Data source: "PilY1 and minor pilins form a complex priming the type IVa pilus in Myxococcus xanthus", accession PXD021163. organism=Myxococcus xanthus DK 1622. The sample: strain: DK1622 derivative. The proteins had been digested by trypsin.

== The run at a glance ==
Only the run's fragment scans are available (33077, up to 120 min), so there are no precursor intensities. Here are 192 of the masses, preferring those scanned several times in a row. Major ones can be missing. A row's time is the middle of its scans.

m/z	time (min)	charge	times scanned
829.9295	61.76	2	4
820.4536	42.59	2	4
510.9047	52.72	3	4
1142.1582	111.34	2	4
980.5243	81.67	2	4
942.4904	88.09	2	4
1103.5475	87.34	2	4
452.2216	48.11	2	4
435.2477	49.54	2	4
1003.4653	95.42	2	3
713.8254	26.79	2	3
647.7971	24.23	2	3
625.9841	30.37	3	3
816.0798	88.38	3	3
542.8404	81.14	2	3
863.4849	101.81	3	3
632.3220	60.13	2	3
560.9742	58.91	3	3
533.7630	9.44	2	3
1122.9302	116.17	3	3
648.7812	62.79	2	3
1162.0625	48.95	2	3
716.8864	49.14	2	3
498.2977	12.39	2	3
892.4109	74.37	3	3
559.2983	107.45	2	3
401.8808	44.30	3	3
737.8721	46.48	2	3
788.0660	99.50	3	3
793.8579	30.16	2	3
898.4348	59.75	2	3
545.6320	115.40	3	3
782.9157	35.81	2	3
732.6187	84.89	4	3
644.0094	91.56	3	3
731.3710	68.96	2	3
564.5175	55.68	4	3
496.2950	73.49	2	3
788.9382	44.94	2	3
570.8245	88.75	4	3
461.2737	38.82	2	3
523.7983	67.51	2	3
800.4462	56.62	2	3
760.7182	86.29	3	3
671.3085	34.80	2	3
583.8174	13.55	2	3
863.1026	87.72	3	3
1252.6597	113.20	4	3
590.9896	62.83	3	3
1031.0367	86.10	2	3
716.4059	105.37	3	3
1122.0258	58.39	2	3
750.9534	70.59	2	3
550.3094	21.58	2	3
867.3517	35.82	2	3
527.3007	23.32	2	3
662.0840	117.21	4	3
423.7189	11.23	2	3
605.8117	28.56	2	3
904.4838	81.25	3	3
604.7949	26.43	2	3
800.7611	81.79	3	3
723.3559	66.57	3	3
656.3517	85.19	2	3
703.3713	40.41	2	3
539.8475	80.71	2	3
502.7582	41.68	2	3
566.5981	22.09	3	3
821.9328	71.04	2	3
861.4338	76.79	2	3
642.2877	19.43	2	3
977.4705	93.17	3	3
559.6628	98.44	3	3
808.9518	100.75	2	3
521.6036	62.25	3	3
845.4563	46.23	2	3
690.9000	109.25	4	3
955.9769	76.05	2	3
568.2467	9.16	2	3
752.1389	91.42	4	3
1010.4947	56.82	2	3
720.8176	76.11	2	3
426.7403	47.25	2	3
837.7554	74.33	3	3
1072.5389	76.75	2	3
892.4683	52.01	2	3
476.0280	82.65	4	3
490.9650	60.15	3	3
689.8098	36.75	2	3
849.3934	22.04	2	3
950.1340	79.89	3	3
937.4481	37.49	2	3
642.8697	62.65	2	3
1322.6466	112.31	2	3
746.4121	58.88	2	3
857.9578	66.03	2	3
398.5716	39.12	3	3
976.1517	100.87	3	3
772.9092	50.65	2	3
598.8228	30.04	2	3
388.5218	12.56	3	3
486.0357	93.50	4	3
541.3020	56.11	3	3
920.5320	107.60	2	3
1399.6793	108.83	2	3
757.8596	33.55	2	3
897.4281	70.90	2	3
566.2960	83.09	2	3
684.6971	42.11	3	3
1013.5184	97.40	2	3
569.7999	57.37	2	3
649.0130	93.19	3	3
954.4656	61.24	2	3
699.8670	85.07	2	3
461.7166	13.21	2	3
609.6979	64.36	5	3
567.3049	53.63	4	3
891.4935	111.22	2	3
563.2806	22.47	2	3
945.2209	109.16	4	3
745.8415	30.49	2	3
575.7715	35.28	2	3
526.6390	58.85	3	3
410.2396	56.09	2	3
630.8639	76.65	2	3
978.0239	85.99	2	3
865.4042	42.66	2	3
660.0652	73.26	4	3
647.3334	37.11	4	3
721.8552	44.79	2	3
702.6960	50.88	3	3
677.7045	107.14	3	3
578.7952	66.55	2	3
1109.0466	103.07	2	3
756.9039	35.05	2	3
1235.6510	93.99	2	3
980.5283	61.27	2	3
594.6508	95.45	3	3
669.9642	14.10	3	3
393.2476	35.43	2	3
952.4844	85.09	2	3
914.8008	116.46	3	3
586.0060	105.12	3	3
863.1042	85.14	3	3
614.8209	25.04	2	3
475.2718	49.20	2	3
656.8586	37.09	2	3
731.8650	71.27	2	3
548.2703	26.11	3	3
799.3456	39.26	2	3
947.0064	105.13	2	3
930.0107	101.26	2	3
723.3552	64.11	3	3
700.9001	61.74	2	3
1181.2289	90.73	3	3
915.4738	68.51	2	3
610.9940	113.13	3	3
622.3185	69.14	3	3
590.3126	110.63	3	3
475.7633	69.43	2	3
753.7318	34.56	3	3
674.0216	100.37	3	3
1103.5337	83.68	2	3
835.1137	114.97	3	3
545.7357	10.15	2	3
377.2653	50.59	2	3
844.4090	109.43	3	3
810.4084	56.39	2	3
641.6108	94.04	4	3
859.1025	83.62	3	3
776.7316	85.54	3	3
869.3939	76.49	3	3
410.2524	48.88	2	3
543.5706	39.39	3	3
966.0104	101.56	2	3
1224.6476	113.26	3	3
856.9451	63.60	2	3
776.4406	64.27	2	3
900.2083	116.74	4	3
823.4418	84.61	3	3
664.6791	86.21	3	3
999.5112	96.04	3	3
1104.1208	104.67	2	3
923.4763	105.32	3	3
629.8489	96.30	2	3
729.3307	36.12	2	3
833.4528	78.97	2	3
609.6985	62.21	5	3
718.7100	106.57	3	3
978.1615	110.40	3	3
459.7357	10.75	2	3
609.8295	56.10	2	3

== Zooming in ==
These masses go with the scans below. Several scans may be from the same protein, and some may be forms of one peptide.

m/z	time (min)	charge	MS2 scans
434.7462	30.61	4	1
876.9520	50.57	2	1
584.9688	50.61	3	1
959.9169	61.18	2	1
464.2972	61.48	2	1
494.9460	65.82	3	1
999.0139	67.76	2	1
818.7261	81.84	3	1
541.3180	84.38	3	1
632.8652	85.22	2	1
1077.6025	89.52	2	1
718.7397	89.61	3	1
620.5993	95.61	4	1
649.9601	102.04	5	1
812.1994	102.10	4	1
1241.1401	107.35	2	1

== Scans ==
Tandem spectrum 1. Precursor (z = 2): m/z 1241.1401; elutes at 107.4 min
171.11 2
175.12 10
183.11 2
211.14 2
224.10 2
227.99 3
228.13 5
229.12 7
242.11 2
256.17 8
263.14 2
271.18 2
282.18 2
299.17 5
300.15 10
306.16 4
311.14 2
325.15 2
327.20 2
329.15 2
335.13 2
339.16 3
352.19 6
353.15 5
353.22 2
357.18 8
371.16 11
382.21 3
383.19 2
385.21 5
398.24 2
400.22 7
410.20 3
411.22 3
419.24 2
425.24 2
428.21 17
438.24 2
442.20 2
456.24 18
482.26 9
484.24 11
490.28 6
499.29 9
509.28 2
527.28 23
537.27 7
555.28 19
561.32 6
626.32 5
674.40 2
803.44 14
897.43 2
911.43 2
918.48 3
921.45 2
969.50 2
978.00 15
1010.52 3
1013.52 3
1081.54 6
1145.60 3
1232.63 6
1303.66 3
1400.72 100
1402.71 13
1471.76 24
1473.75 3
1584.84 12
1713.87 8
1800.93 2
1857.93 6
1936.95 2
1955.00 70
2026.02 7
Hits:
  GVVEAAPGSELAPASNLDELAALMR (99%)
From: Heptosyltransferase (MXAN_4707, Q1D3A4)
Ion assignments: 175.12 = y1, 306.16 = y2, 419.24 = y3, 490.28 = y4, 561.32 = y5, 674.40 = y6, 803.44 = y7, 918.48 = y8, 1145.60 = y10, 1232.63 = y11, 1303.66 = y12, 1400.72 = y13, 1471.76 = y14, 1584.84 = y15, 1713.87 = y16, 1800.93 = y17, 1857.93 = y18, 1955.00 = y19, 978.00 = y19 2+, 2026.02 = y20, 1013.52 = y20 2+, 256.17 = b3, 385.21 = b4, 456.24 = b5, 527.28 = b6, 897.43 = b10, 1010.52 = b11, 1081.54 = b12, 1936.95 = y19-H2O, 969.50 = y19-NH3 2+, 438.24 = b5-H2O, 509.28 = b6-H2O, 499.29 = a6, 224.10 = internal PGS-H2O, 228.13 = internal NL, 229.12 = internal VE, 242.11 = internal PGS, 282.18 = internal LAP, 300.15 = internal VEA, 353.22 = internal LAPA, 371.16 = internal PGSE, 484.24 = internal PGSEL, 555.28 = internal PGSELA

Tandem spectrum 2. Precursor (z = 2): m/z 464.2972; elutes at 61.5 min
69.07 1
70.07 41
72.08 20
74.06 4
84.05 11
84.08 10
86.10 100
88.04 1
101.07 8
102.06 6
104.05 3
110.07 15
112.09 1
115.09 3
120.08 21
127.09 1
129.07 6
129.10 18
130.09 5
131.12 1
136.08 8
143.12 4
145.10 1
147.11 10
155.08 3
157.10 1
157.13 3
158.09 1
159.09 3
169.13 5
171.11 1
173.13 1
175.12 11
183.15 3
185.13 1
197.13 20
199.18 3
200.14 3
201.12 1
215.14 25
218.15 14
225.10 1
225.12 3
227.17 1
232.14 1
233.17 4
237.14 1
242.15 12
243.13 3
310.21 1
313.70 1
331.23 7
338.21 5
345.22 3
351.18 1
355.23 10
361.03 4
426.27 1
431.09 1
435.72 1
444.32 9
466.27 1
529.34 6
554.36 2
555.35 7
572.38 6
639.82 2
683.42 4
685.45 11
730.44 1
Hits:
  EILQLIAK (99%)
From: DNA-binding response regulator, LuxR family (MXAN_4072, Q1D523)
Ion assignments: 147.11 = y1, 218.15 = y2, 331.23 = y3, 444.32 = y4, 572.38 = y5, 685.45 = y6, 243.13 = b2, 129.10 = y1-H2O, 130.09 = y1-NH3, 200.14 = y2-H2O, 201.12 = y2-NH3, 555.35 = y5-NH3, 225.12 = b2-H2O, 338.21 = b3-H2O, 466.27 = b4-H2O, 102.06 = a1, 215.14 = a2, 157.13 = internal IA-CO, 185.13 = internal IA, 199.18 = internal IL-CO, 227.17 = internal IL, 242.15 = internal LQ, 355.23 = internal ILQ, 426.27 = internal QLIA, 84.05 = immonium E-H2O, 84.08 = immonium K-NH3, 86.10 = immonium L/I, 101.07 = immonium Q

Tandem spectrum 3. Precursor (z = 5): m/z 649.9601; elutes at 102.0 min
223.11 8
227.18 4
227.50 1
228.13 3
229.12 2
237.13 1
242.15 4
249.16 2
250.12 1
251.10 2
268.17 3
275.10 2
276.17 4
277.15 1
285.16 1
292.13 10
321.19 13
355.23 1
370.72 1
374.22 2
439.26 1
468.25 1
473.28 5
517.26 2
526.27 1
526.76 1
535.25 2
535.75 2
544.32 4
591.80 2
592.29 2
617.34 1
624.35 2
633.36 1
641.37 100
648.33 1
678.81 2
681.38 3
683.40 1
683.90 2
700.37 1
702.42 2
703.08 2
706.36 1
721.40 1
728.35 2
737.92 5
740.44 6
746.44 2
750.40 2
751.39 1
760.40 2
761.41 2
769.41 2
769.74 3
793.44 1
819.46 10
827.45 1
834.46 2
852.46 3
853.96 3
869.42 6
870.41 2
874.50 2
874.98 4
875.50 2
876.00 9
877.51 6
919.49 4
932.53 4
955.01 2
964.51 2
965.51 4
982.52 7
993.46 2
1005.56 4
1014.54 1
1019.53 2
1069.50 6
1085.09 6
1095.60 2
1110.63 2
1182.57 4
Hits:
  SLYQFKSDTAGALLLYLKDIQHVPAVQAR (99%)
From: ABC3 transporter permease C-terminal domain-containing protein (MXAN_2428, Q1D9M5)
Ion assignments: 374.22 = y3, 473.28 = y4, 544.32 = y5, 641.37 = y6, 321.19 = y6 2+, 740.44 = y7, 370.72 = y7 2+, 877.51 = y8, 439.26 = y8 2+, 1005.56 = y9, 617.34 = y11 2+, 681.38 = y12 2+, 737.92 = y13 2+, 819.46 = y14 2+, 876.00 = y15 2+, 932.53 = y16 2+, 683.40 = y18 3+, 702.42 = y19 3+, 535.75 = b9 2+, 624.35 = y6-NH3, 526.76 = b9-H2O 2+, 227.18 = internal LL, 228.13 = internal VQ, 229.12 = internal DI, 237.13 = internal HV, 242.15 = internal IQ, 249.16 = internal LY-CO, 268.17 = internal VPA, 276.17 = internal FK, 277.15 = internal LY, 292.13 = internal YQ, 355.23 = internal GALL

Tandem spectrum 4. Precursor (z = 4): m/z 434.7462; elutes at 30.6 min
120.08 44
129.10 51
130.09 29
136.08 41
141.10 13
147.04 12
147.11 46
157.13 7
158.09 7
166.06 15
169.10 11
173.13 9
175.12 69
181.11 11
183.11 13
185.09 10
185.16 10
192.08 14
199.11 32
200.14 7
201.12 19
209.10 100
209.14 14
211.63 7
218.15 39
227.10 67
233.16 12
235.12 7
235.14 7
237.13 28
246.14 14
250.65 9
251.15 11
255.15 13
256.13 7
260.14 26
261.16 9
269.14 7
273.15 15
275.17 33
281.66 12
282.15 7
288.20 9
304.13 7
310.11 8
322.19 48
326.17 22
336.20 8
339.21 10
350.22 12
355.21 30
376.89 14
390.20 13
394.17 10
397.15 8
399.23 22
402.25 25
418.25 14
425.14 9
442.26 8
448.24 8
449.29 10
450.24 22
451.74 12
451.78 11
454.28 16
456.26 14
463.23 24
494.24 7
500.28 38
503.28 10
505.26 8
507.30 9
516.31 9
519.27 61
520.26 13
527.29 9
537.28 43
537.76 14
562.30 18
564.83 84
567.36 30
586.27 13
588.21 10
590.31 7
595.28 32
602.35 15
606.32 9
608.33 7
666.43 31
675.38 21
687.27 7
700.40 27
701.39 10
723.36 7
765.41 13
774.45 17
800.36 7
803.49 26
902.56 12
Hits:
  AHLQSAPEVHVLVHAK (99%)
From: Heptosyltransferase (MXAN_4707, Q1D3A4)
Ion assignments: 147.11 = y1, 218.15 = y2, 355.21 = y3, 454.28 = y4, 567.36 = y5, 666.43 = y6, 803.49 = y7, 402.25 = y7 2+, 902.56 = y8, 451.78 = y8 2+, 516.31 = y9 2+, 564.83 = y10 2+, 376.89 = y10 3+, 209.10 = b2, 322.19 = b3, 450.24 = b4, 537.28 = b5, 269.14 = b5 2+, 129.10 = y1-H2O, 130.09 = y1-NH3, 200.14 = y2-H2O, 201.12 = y2-NH3, 507.30 = y9-H2O 2+, 519.27 = b5-H2O, 260.14 = b5-H2O 2+, 590.31 = b6-H2O, 181.11 = a2, 256.13 = internal SAP, 326.17 = internal PEV, 336.20 = internal VHV, 350.22 = internal HVL, 449.29 = internal VHVL, 463.23 = internal PEVH, 562.30 = internal PEVHV, 675.38 = internal PEVHVL

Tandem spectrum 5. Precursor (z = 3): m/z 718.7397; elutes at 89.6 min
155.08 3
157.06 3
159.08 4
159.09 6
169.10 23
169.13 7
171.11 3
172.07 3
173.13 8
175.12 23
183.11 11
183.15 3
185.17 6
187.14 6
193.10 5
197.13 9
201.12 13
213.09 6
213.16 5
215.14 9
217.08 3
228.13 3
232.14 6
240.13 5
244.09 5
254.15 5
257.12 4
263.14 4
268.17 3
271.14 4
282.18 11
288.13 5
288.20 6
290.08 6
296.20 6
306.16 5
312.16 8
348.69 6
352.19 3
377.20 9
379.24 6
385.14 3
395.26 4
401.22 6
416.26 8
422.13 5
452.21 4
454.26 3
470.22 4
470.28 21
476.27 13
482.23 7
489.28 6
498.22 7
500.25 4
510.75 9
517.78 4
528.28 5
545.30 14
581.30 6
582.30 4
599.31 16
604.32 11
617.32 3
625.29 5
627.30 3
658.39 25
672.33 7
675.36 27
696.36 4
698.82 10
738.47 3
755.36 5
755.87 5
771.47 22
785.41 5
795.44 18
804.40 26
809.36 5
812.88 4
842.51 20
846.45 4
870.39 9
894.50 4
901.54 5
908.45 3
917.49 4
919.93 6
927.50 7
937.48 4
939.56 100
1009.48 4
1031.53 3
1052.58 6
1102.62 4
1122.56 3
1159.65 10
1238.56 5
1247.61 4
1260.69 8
Hits:
  VTAGQAAPVVTGYPAILEQIR (90%)
From: ABC3 transporter permease C-terminal domain-containing protein (MXAN_2428, Q1D9M5)
Ion assignments: 175.12 = y1, 288.20 = y2, 416.26 = y3, 545.30 = y4, 658.39 = y5, 771.47 = y6, 842.51 = y7, 939.56 = y8, 470.28 = y8 2+, 1102.62 = y9, 1159.65 = y10, 1260.69 = y11, 201.12 = b2, 528.28 = b6, 599.31 = b7, 696.36 = b8, 795.44 = b9, 894.50 = b10, 1052.58 = b12, 183.11 = b2-H2O, 254.15 = b3-H2O, 581.30 = b7-H2O, 582.30 = b7-NH3, 173.13 = a2, 159.08 = internal TG, 169.10 = internal AP, 169.13 = internal PV-CO, 197.13 = internal PV, 240.13 = internal AAP, 257.12 = internal AGQ, 268.17 = internal APV, 271.14 = internal QAA, 282.18 = internal PAI, 296.20 = internal PVV, 395.26 = internal PAIL, 454.26 = internal PVVTG

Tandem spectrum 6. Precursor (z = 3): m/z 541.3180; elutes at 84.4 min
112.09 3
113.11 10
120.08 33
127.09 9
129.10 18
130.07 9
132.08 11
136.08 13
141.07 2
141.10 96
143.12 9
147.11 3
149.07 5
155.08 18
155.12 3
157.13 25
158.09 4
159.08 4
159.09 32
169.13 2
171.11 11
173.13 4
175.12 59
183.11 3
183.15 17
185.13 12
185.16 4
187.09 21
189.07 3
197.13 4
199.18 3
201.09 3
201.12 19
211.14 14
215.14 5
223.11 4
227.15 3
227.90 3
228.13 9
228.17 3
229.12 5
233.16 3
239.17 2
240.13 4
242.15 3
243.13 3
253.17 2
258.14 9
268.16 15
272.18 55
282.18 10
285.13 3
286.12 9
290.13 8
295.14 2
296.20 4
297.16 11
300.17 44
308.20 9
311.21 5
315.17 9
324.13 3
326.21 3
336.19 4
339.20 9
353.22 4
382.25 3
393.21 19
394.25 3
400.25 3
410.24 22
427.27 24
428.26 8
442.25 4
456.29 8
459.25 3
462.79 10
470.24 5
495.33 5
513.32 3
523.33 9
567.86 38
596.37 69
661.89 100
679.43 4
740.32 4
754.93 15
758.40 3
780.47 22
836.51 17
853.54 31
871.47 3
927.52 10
Hits:
  IWMGPLAPGIAALRR (99%)
From: Heptosyltransferase (MXAN_4707, Q1D3A4)
Ion assignments: 175.12 = y1, 853.54 = y8, 427.27 = y8 2+, 462.79 = y9 2+, 567.86 = y11 2+, 596.37 = y12 2+, 661.89 = y13 2+, 754.93 = y14 2+, 300.17 = b2, 158.09 = y1-NH3, 836.51 = y8-NH3, 272.18 = a2, 127.09 = internal GP-CO, 143.12 = internal GI-CO, 155.08 = internal GP, 157.13 = internal LA-CO, 171.11 = internal GI, 183.15 = internal PL-CO, 185.13 = internal LA, 189.07 = internal MG, 211.14 = internal PL, 242.15 = internal GIA, 268.16 = internal GPL, 282.18 = internal PLA, 286.12 = internal MGP, 339.20 = internal GPLA, 410.24 = internal PGIAA, 523.33 = internal PGIAAL, 112.09 = immonium R-NH3, 159.09 = immonium W

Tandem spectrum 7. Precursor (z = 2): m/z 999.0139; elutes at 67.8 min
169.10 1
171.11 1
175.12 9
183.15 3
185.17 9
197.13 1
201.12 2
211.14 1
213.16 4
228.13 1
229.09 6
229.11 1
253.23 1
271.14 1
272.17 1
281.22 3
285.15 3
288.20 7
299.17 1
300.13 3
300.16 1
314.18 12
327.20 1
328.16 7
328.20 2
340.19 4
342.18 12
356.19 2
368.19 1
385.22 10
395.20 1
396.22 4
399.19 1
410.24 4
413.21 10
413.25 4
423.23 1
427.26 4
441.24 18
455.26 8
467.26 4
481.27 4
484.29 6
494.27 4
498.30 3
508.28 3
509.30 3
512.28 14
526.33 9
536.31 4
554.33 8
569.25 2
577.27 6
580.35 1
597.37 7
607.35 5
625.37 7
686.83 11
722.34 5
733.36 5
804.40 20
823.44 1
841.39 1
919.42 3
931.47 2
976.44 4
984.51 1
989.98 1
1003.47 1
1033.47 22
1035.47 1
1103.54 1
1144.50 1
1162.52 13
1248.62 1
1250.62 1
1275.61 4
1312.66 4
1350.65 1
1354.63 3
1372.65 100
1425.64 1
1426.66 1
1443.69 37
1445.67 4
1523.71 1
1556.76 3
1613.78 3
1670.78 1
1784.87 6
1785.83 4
Hits:
  VIGGGGIAPLEGGDAGVC[Carbamidomethyl]ELR (99%)
From: Acetyltransferase, GNAT family (MXAN_6424, Q1CYH5)
Ion assignments: 175.12 = y1, 288.20 = y2, 577.27 = y4, 733.36 = y6, 804.40 = y7, 919.42 = y8, 1033.47 = y10, 1162.52 = y11, 1275.61 = y12, 1372.65 = y13, 686.83 = y13 2+, 1443.69 = y14, 213.16 = b2, 327.20 = b4, 441.24 = b6, 554.33 = b7, 625.37 = b8, 1144.50 = y11-H2O, 1354.63 = y13-H2O, 1426.66 = y14-NH3, 423.23 = b6-H2O, 536.31 = b7-H2O, 607.35 = b8-H2O, 185.17 = a2, 413.25 = a6, 597.37 = a8, 169.10 = internal AP, 171.11 = internal IG, 183.15 = internal PL-CO, 211.14 = internal PL, 228.13 = internal IGG, 229.09 = internal GGGG, 285.15 = internal IGGG, 299.17 = internal GGIA, 340.19 = internal PLE

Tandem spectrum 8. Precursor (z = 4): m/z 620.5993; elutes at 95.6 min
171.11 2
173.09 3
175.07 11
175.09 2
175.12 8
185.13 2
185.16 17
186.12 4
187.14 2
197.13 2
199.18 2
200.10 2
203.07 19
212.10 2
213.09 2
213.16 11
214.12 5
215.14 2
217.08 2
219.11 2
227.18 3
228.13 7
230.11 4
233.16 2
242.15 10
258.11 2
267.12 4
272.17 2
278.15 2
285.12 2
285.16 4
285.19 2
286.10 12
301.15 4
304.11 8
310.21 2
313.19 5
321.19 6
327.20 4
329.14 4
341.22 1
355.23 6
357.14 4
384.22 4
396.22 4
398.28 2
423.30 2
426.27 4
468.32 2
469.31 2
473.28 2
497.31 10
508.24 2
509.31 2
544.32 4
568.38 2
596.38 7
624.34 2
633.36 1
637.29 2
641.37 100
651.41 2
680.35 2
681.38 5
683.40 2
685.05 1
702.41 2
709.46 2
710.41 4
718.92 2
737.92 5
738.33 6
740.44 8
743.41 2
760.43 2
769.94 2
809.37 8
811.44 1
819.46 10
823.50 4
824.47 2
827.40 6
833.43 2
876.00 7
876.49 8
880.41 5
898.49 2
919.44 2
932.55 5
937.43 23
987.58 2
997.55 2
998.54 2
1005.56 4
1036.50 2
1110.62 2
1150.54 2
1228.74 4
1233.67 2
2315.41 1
Relative to scan 3, the neutral mass is about 766.40 Da lighter. Recurring here: scan 3's y6 2+, y7, y9, y14 2+, y15 2+, y16 2+, y18 3+ and y19 3+.
Hits:
  SDTAGALLLYLKDIQHVPAVQAR (99%)
From: ABC3 transporter permease C-terminal domain-containing protein (MXAN_2428, Q1D9M5)
Ion assignments: 175.12 = y1, 473.28 = y4, 544.32 = y5, 641.37 = y6, 321.19 = y6 2+, 740.44 = y7, 1005.56 = y9, 1233.67 = y11, 819.46 = y14 2+, 876.00 = y15 2+, 932.55 = y16 2+, 683.40 = y18 3+, 702.41 = y19 3+, 203.07 = b2, 304.11 = b3, 624.34 = y6-NH3, 286.10 = b3-H2O, 357.14 = b4-H2O, 175.07 = a2, 171.11 = internal AV, 173.09 = internal TA, 185.13 = internal AL, 197.13 = internal VP, 199.18 = internal LL-CO, 200.10 = internal QA, 212.10 = internal TAG-H2O, 217.08 = internal DT, 227.18 = internal LL, 228.13 = internal VQ, 230.11 = internal TAG, 242.15 = internal IQ, 301.15 = internal TAGA, 313.19 = internal AGAL, 355.23 = internal GALL, 396.22 = internal PAVQ
Probably co-isolated: LVGGVAVINVGAATETEMK, charge 3, m/z 620.34; its peaks: 213.16 = b2, 278.15 = y2, 327.20 = b4, 426.27 = b5, 497.31 = b6, 508.24 = y4, 596.38 = b7, 637.29 = y5, 709.46 = b8, 738.33 = y6, 809.37 = y7, 823.50 = b9, 880.41 = y8, 937.43 = y9, 1036.50 = y10, 1150.54 = y11

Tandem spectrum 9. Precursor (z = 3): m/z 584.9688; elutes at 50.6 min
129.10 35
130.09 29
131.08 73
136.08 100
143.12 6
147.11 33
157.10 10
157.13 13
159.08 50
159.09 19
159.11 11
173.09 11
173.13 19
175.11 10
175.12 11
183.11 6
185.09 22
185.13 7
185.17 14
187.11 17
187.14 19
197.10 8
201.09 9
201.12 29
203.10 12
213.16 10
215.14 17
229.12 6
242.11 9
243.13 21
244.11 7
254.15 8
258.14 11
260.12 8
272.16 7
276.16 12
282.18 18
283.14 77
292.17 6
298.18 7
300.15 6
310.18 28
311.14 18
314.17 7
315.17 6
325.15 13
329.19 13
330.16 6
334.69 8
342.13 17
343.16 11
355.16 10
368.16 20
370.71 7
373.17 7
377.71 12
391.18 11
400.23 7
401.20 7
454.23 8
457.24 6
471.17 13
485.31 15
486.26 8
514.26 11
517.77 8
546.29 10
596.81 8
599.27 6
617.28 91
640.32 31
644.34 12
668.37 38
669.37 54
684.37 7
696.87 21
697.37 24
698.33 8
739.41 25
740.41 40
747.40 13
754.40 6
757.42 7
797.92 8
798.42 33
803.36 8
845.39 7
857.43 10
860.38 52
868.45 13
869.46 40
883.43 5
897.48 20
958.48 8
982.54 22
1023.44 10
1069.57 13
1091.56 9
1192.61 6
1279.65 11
Hits:
  SATTLSTGHVNVAGFYK (99%)
From: ABC3 transporter permease C-terminal domain-containing protein (MXAN_2428, Q1D9M5)
Ion assignments: 147.11 = y1, 310.18 = y2, 457.24 = y3, 514.26 = y4, 684.37 = y6, 798.42 = y7, 897.48 = y8, 517.77 = y9 2+, 1091.56 = y10, 546.29 = y10 2+, 1192.61 = y11, 596.81 = y11 2+, 1279.65 = y12, 640.32 = y12 2+, 696.87 = y13 2+, 747.40 = y14 2+, 797.92 = y15 2+, 159.08 = b2, 260.12 = b3, 129.10 = y1-H2O, 130.09 = y1-NH3, 292.17 = y2-H2O, 242.11 = b3-H2O, 343.16 = b4-H2O, 131.08 = a2, 368.16 = internal GFY, 136.08 = immonium Y, 697.37 = y13 2+ isotope
Probably co-isolated: VSLEAPLEGPR, charge 2, m/z 584.32; its peaks: 187.11 = b2, 329.19 = y3, 668.37 = y6, 739.41 = y7, 868.45 = y8

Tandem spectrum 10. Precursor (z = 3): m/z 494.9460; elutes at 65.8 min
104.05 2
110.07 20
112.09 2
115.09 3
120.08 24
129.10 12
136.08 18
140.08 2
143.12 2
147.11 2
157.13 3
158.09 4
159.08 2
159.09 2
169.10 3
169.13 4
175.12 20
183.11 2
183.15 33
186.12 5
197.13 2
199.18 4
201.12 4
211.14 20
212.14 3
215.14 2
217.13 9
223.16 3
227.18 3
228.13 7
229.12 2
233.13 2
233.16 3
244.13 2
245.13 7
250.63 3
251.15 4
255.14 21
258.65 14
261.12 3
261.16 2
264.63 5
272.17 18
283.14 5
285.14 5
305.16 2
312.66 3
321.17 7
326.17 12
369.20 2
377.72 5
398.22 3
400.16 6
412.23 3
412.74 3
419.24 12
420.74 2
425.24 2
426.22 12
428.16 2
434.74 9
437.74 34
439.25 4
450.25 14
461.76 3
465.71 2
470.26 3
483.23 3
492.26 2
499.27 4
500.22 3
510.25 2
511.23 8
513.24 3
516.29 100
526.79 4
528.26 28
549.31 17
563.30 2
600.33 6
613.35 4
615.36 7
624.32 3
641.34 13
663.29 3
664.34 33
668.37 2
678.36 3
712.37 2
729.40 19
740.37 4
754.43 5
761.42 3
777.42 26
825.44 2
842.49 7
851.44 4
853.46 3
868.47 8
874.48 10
Hits:
  KDFHILNVPFPR (99%)
From: Caib/baif family protein (MXAN_1990, Q1DAU9)
Ion assignments: 175.12 = y1, 272.17 = y2, 419.24 = y3, 516.29 = y4, 258.65 = y4 2+, 615.36 = y5, 729.40 = y6, 842.49 = y7, 244.13 = b2, 528.26 = b4, 264.63 = b4 2+, 641.34 = b5, 321.17 = b5 2+, 754.43 = b6, 377.72 = b6 2+, 868.47 = b7, 434.74 = b7 2+, 158.09 = y1-NH3, 255.14 = y2-NH3, 499.27 = y4-NH3, 712.37 = y6-NH3, 510.25 = b4-H2O, 511.23 = b4-NH3, 624.32 = b5-NH3, 312.66 = b5-NH3 2+, 369.20 = b6-NH3 2+, 851.44 = b7-NH3, 426.22 = b7-NH3 2+, 613.35 = a5, 169.13 = internal VP-CO, 197.13 = internal VP, 199.18 = internal IL-CO, 217.13 = internal PF-CO, 223.16 = internal HI-CO, 227.18 = internal IL, 228.13 = internal LN, 245.13 = internal PF, 251.15 = internal HI, 285.14 = internal FH, 398.22 = internal FHI, 400.16 = internal DFH, 513.24 = internal DFHI, 110.07 = immonium H, 112.09 = immonium R-NH3, 120.08 = immonium F

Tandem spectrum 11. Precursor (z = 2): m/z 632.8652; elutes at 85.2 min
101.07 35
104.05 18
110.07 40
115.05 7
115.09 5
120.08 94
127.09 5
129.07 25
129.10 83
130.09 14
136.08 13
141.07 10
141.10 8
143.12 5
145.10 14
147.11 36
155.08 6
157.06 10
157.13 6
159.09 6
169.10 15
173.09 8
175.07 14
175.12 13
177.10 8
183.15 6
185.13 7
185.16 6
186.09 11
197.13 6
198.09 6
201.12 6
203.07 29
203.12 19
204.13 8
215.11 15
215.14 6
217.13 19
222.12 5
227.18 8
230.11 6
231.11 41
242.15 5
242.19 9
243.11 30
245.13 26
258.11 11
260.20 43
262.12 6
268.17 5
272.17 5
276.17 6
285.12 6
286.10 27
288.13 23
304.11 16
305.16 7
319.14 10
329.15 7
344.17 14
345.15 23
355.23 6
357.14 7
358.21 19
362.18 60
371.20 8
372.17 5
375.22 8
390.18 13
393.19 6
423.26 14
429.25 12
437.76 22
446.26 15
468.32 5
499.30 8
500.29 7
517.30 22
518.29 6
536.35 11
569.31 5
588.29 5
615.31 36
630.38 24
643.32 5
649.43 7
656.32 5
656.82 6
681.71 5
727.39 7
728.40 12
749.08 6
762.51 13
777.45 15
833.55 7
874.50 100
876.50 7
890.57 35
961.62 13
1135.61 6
Hits:
  SDTAGALLLYLK (90%)
From: ABC3 transporter permease C-terminal domain-containing protein (MXAN_2428, Q1D9M5)
Ion assignments: 147.11 = y1, 260.20 = y2, 423.26 = y3, 536.35 = y4, 649.43 = y5, 762.51 = y6, 833.55 = y7, 890.57 = y8, 961.62 = y9, 203.07 = b2, 304.11 = b3, 129.10 = y1-H2O, 130.09 = y1-NH3, 242.19 = y2-H2O, 286.10 = b3-H2O, 357.14 = b4-H2O, 175.07 = a2, 136.08 = immonium Y

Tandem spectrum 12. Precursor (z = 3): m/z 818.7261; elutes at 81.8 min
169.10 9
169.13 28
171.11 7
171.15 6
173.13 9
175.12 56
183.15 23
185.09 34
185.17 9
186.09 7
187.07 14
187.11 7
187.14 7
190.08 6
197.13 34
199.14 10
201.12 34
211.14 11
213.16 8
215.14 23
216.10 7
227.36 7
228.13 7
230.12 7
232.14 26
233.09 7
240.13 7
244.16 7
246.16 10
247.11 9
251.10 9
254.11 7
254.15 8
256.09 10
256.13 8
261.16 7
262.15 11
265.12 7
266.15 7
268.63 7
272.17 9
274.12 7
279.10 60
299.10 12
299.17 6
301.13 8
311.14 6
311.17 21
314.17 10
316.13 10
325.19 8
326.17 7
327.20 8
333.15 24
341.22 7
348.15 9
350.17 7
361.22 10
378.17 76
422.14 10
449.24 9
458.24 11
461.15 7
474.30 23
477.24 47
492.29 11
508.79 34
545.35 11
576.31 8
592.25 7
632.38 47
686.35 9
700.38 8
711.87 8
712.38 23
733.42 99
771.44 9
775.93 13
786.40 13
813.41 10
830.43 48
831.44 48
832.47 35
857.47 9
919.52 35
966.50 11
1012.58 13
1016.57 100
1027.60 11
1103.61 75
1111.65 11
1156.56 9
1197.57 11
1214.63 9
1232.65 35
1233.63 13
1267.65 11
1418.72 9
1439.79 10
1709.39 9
Hits:
  YDVVVDC[Carbamidomethyl]ANWESPSVTSALVSR (65%)
  YDVVVDC[Carbamidomethyl]ANWESPSVTSAIVSR (30%)
From: Heptosyltransferase (MXAN_4707, Q1D3A4)
Ion assignments under the best match: 175.12 = y1, 262.15 = y2, 361.22 = y3, 474.30 = y4, 545.35 = y5, 632.38 = y6, 733.42 = y7, 919.52 = y9, 1016.57 = y10, 508.79 = y10 2+, 1103.61 = y11, 1232.65 = y12, 1418.72 = y13, 279.10 = b2, 378.17 = b3, 477.24 = b4, 576.31 = b5, 1214.63 = y12-H2O, 251.10 = a2, 350.17 = a3, 449.24 = a4, 169.10 = internal SV-H2O, 171.15 = internal VV-CO, 173.13 = internal VT-CO, 185.09 = internal SP, 185.17 = internal LV-CO, 186.09 = internal AN, 187.11 = internal SV, 199.14 = internal VV, 201.12 = internal VT, 213.16 = internal LV, 301.13 = internal NW, 314.17 = internal DVV, 316.13 = internal WE, 461.15 = internal DC[Carbamidomethyl]AN

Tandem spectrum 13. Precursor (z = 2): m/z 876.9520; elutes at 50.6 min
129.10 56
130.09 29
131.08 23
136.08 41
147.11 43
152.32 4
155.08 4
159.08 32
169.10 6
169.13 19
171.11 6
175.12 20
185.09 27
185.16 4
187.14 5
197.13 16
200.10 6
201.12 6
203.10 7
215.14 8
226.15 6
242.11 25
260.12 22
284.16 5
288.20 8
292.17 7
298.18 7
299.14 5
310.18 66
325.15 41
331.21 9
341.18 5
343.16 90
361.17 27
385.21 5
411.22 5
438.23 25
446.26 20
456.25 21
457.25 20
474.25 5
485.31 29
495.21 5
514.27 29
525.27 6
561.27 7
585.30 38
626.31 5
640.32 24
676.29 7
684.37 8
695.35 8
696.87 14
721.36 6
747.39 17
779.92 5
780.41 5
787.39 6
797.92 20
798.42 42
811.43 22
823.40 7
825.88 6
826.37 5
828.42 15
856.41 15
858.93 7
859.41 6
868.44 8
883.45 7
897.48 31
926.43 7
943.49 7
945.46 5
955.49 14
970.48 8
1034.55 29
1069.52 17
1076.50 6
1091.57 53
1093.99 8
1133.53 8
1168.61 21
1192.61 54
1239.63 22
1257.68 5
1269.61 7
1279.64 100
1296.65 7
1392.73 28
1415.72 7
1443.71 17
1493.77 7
Same neutral mass as scan 9, in a different charge state and at about the same time. Shared peaks include that scan's y8, y10, y11, y12, y12 2+, y13 2+, y14 2+ and y15 2+.
Hits:
  SATTLSTGHVNVAGFYK (99%)
From: ABC3 transporter permease C-terminal domain-containing protein (MXAN_2428, Q1D9M5)
Ion assignments: 147.11 = y1, 310.18 = y2, 457.25 = y3, 514.27 = y4, 585.30 = y5, 684.37 = y6, 798.42 = y7, 897.48 = y8, 1034.55 = y9, 1091.57 = y10, 1192.61 = y11, 1279.64 = y12, 640.32 = y12 2+, 1392.73 = y13, 696.87 = y13 2+, 1493.77 = y14, 747.39 = y14 2+, 797.92 = y15 2+, 159.08 = b2, 260.12 = b3, 361.17 = b4, 474.25 = b5, 856.41 = b9, 955.49 = b10, 1069.52 = b11, 1168.61 = b12, 1239.63 = b13, 1296.65 = b14, 1443.71 = b15, 129.10 = y1-H2O, 130.09 = y1-NH3, 292.17 = y2-H2O, 242.11 = b3-H2O, 343.16 = b4-H2O, 456.25 = b5-H2O, 131.08 = a2, 446.26 = a5, 828.42 = a9, 1415.72 = a15, 868.44 = p-NH3 2+, 171.11 = internal VA, 185.09 = internal TT-H2O, 187.14 = internal TL-CO, 197.13 = internal TL-H2O, 201.12 = internal LS, 203.10 = internal TT, 215.14 = internal TL, 136.08 = immonium Y

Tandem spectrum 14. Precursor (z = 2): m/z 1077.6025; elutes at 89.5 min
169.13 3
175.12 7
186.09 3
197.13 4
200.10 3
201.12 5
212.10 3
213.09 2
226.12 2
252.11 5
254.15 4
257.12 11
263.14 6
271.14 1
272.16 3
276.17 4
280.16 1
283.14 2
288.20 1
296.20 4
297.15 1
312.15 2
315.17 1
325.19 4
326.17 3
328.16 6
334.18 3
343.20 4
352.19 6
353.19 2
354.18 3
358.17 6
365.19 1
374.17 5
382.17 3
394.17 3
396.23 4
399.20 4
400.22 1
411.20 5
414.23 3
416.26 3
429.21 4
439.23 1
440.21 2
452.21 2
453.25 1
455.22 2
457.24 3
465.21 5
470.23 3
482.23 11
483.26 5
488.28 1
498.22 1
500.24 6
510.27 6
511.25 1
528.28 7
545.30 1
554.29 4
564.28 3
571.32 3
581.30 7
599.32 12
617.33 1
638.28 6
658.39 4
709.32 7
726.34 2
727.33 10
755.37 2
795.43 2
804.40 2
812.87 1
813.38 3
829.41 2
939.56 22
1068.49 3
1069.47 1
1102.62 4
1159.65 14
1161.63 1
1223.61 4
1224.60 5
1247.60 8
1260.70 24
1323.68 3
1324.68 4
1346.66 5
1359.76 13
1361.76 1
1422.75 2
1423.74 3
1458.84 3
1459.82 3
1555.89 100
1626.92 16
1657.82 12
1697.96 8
Same neutral mass as scan 5, at another charge and at about the same time. Shared peaks include that scan's y2, y3, y4, y5, y8, y9, y10 and y11.
Hits:
  VTAGQAAPVVTGYPAILEQIR (99%)
From: ABC3 transporter permease C-terminal domain-containing protein (MXAN_2428, Q1D9M5)
Ion assignments: 175.12 = y1, 288.20 = y2, 416.26 = y3, 545.30 = y4, 658.39 = y5, 939.56 = y8, 1102.62 = y9, 1159.65 = y10, 1260.70 = y11, 1359.76 = y12, 1458.84 = y13, 1555.89 = y14, 1626.92 = y15, 1697.96 = y16, 201.12 = b2, 272.16 = b3, 457.24 = b5, 528.28 = b6, 599.32 = b7, 795.43 = b9, 571.32 = y10-H2O 2+, 254.15 = b3-H2O, 439.23 = b5-H2O, 440.21 = b5-NH3, 510.27 = b6-H2O, 511.25 = b6-NH3, 581.30 = b7-H2O, 169.13 = internal PV-CO, 186.09 = internal GQ, 197.13 = internal PV, 200.10 = internal QA, 257.12 = internal AGQ, 271.14 = internal QAA, 296.20 = internal PVV, 328.16 = internal AGQA, 358.17 = internal TAGQ, 617.33 = internal PVVTGY

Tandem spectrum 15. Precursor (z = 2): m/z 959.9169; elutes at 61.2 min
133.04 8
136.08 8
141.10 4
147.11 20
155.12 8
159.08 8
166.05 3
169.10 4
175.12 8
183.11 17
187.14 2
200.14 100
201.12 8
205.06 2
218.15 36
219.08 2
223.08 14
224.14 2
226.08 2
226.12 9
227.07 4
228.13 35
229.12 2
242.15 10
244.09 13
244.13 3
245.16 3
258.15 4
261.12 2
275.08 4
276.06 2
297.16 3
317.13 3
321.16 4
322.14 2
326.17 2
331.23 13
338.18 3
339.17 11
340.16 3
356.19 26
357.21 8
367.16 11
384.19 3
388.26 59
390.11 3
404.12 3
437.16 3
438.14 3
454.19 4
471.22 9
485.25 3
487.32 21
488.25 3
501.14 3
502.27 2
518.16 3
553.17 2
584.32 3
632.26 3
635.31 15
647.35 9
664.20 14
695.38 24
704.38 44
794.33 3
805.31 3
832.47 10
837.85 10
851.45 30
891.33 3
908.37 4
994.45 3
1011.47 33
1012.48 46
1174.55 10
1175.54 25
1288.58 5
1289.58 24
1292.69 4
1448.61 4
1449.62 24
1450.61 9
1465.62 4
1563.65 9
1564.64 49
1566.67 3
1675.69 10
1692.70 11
Hits:
  NLQDC[Carbamidomethyl]NYC[Carbamidomethyl]FGC[Carbamidomethyl]VGLAK (99%)
From: Caib/baif family protein (MXAN_1990, Q1DAU9)
Ion assignments: 147.11 = y1, 218.15 = y2, 331.23 = y3, 388.26 = y4, 487.32 = y5, 647.35 = y6, 704.38 = y7, 851.45 = y8, 1011.47 = y9, 1174.55 = y10, 1288.58 = y11, 1448.61 = y12, 1563.65 = y13, 228.13 = b2, 356.19 = b3, 471.22 = b4, 908.37 = b7, 201.12 = y2-NH3, 994.45 = y9-NH3, 338.18 = b3-H2O, 339.17 = b3-NH3, 454.19 = b4-NH3, 891.33 = b7-NH3, 200.14 = a2, 242.15 = internal LQ, 244.09 = internal QD, 275.08 = internal C[Carbamidomethyl]N, 276.06 = internal DC[Carbamidomethyl], 317.13 = internal GC[Carbamidomethyl]V, 390.11 = internal DC[Carbamidomethyl]N, 404.12 = internal QDC[Carbamidomethyl], 438.14 = internal C[Carbamidomethyl]NY, 518.16 = internal QDC[Carbamidomethyl]N, 553.17 = internal DC[Carbamidomethyl]NY, 133.04 = immonium C(cam), 136.08 = immonium Y

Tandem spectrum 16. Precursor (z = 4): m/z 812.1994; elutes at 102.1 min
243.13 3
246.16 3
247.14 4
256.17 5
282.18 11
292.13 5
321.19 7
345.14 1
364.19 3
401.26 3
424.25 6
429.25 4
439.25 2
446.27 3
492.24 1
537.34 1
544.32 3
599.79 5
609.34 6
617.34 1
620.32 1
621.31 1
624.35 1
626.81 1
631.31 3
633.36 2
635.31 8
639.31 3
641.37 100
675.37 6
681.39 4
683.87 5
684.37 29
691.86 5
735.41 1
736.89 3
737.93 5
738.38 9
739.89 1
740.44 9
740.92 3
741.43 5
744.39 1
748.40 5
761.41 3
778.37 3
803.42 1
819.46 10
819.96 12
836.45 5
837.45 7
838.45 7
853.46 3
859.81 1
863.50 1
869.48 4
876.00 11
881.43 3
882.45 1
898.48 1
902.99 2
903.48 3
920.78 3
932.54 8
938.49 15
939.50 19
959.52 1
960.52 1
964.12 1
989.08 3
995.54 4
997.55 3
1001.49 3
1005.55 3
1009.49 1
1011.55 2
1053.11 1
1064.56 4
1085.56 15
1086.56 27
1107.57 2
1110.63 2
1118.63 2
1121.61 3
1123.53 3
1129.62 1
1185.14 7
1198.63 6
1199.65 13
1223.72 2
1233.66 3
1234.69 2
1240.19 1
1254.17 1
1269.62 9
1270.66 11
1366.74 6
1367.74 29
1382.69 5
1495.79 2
The same neutral mass as scan 3, in a different charge state and at about the same time. The peaks in common include scan 3's y8 2+, y9, y11 2+, y12 2+, y13 2+, y14 2+, y15 2+ and y16 2+.
Hits:
  SLYQFKSDTAGALLLYLKDIQHVPAVQAR (99%)
From: ABC3 transporter permease C-terminal domain-containing protein (MXAN_2428, Q1D9M5)
Ion assignments: 246.16 = y2, 544.32 = y5, 641.37 = y6, 321.19 = y6 2+, 740.44 = y7, 439.25 = y8 2+, 1005.55 = y9, 1118.63 = y10, 1233.66 = y11, 617.34 = y11 2+, 681.39 = y12 2+, 737.93 = y13 2+, 819.46 = y14 2+, 876.00 = y15 2+, 932.54 = y16 2+, 989.08 = y17 2+, 1053.11 = y19 2+, 1240.19 = y23 2+, 364.19 = b3, 492.24 = b4, 639.31 = b5, 599.79 = b11 2+, 1269.62 = b12, 635.31 = b12 2+, 1382.69 = b13, 691.86 = b13 2+, 1495.79 = b14, 748.40 = b14 2+, 1064.56 = b19 2+, 1185.14 = b21 2+, 624.35 = y6-NH3, 1123.53 = b10-H2O, 292.13 = internal YQ, 345.14 = internal DTAG, 819.96 = y14 2+ isotope
Probably co-isolated: AALPALFTVEYSLAR, charge 2, m/z 811.45; its peaks: 256.17 = b3, 424.25 = b5, 446.27 = y4, 537.34 = b6, 609.34 = y5, 738.38 = y6, 837.45 = y7, 938.49 = y8, 1085.56 = y9, 1366.74 = y12

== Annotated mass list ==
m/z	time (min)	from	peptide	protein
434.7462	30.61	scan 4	AHLQSAPEVHVLVHAK	Heptosyltransferase (Q1D3A4)
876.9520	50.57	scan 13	SATTLSTGHVNVAGFYK	ABC3 transporter permease C-terminal domain-containing protein (Q1D9M5)
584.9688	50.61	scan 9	SATTLSTGHVNVAGFYK	ABC3 transporter permease C-terminal domain-containing protein (Q1D9M5)
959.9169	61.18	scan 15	NLQDC[Carbamidomethyl]NYC[Carbamidomethyl]FGC[Carbamidomethyl]VGLAK	Caib/baif family protein (Q1DAU9)
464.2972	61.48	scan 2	EILQLIAK	DNA-binding response regulator, LuxR family (Q1D523)
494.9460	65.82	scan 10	KDFHILNVPFPR	Caib/baif family protein (Q1DAU9)
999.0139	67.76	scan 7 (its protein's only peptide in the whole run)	VIGGGGIAPLEGGDAGVC[Carbamidomethyl]ELR	Acetyltransferase, GNAT family (Q1CYH5) (rests on one peptide)
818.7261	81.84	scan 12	YDVVVDC[Carbamidomethyl]ANWESPSVTSALVSR (I or L uncertain)	Heptosyltransferase (Q1D3A4)
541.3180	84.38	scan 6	IWMGPLAPGIAALRR	Heptosyltransferase (Q1D3A4)
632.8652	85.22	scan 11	SDTAGALLLYLK	ABC3 transporter permease C-terminal domain-containing protein (Q1D9M5)
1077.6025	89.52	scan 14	VTAGQAAPVVTGYPAILEQIR	ABC3 transporter permease C-terminal domain-containing protein (Q1D9M5)
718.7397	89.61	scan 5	VTAGQAAPVVTGYPAILEQIR	ABC3 transporter permease C-terminal domain-containing protein (Q1D9M5)
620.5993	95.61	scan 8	SDTAGALLLYLKDIQHVPAVQAR	ABC3 transporter permease C-terminal domain-containing protein (Q1D9M5)
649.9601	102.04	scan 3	SLYQFKSDTAGALLLYLKDIQHVPAVQAR	ABC3 transporter permease C-terminal domain-containing protein (Q1D9M5)
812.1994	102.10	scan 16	SLYQFKSDTAGALLLYLKDIQHVPAVQAR	ABC3 transporter permease C-terminal domain-containing protein (Q1D9M5)
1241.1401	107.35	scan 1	GVVEAAPGSELAPASNLDELAALMR	Heptosyltransferase (Q1D3A4)

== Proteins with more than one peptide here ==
- Scans 1, 4, 6 and 12: 4 peptides of Heptosyltransferase (MXAN_4707, Q1D3A4). These scans cover residues 25-40, 62-76, 79-100 and 223-247 of its 323 residues.
- Scans 3, 5, 8, 9, 11, 13, 14 and 16: 5 peptides of ABC3 transporter permease C-terminal domain-containing protein (MXAN_2428, Q1D9M5). These scans cover residues 50-87 and 208-236 of its 433 residues.
- Scans 10 and 15: 2 peptides of Caib/baif family protein (MXAN_1990, Q1DAU9). These scans cover residues 124-151 of its 168 residues.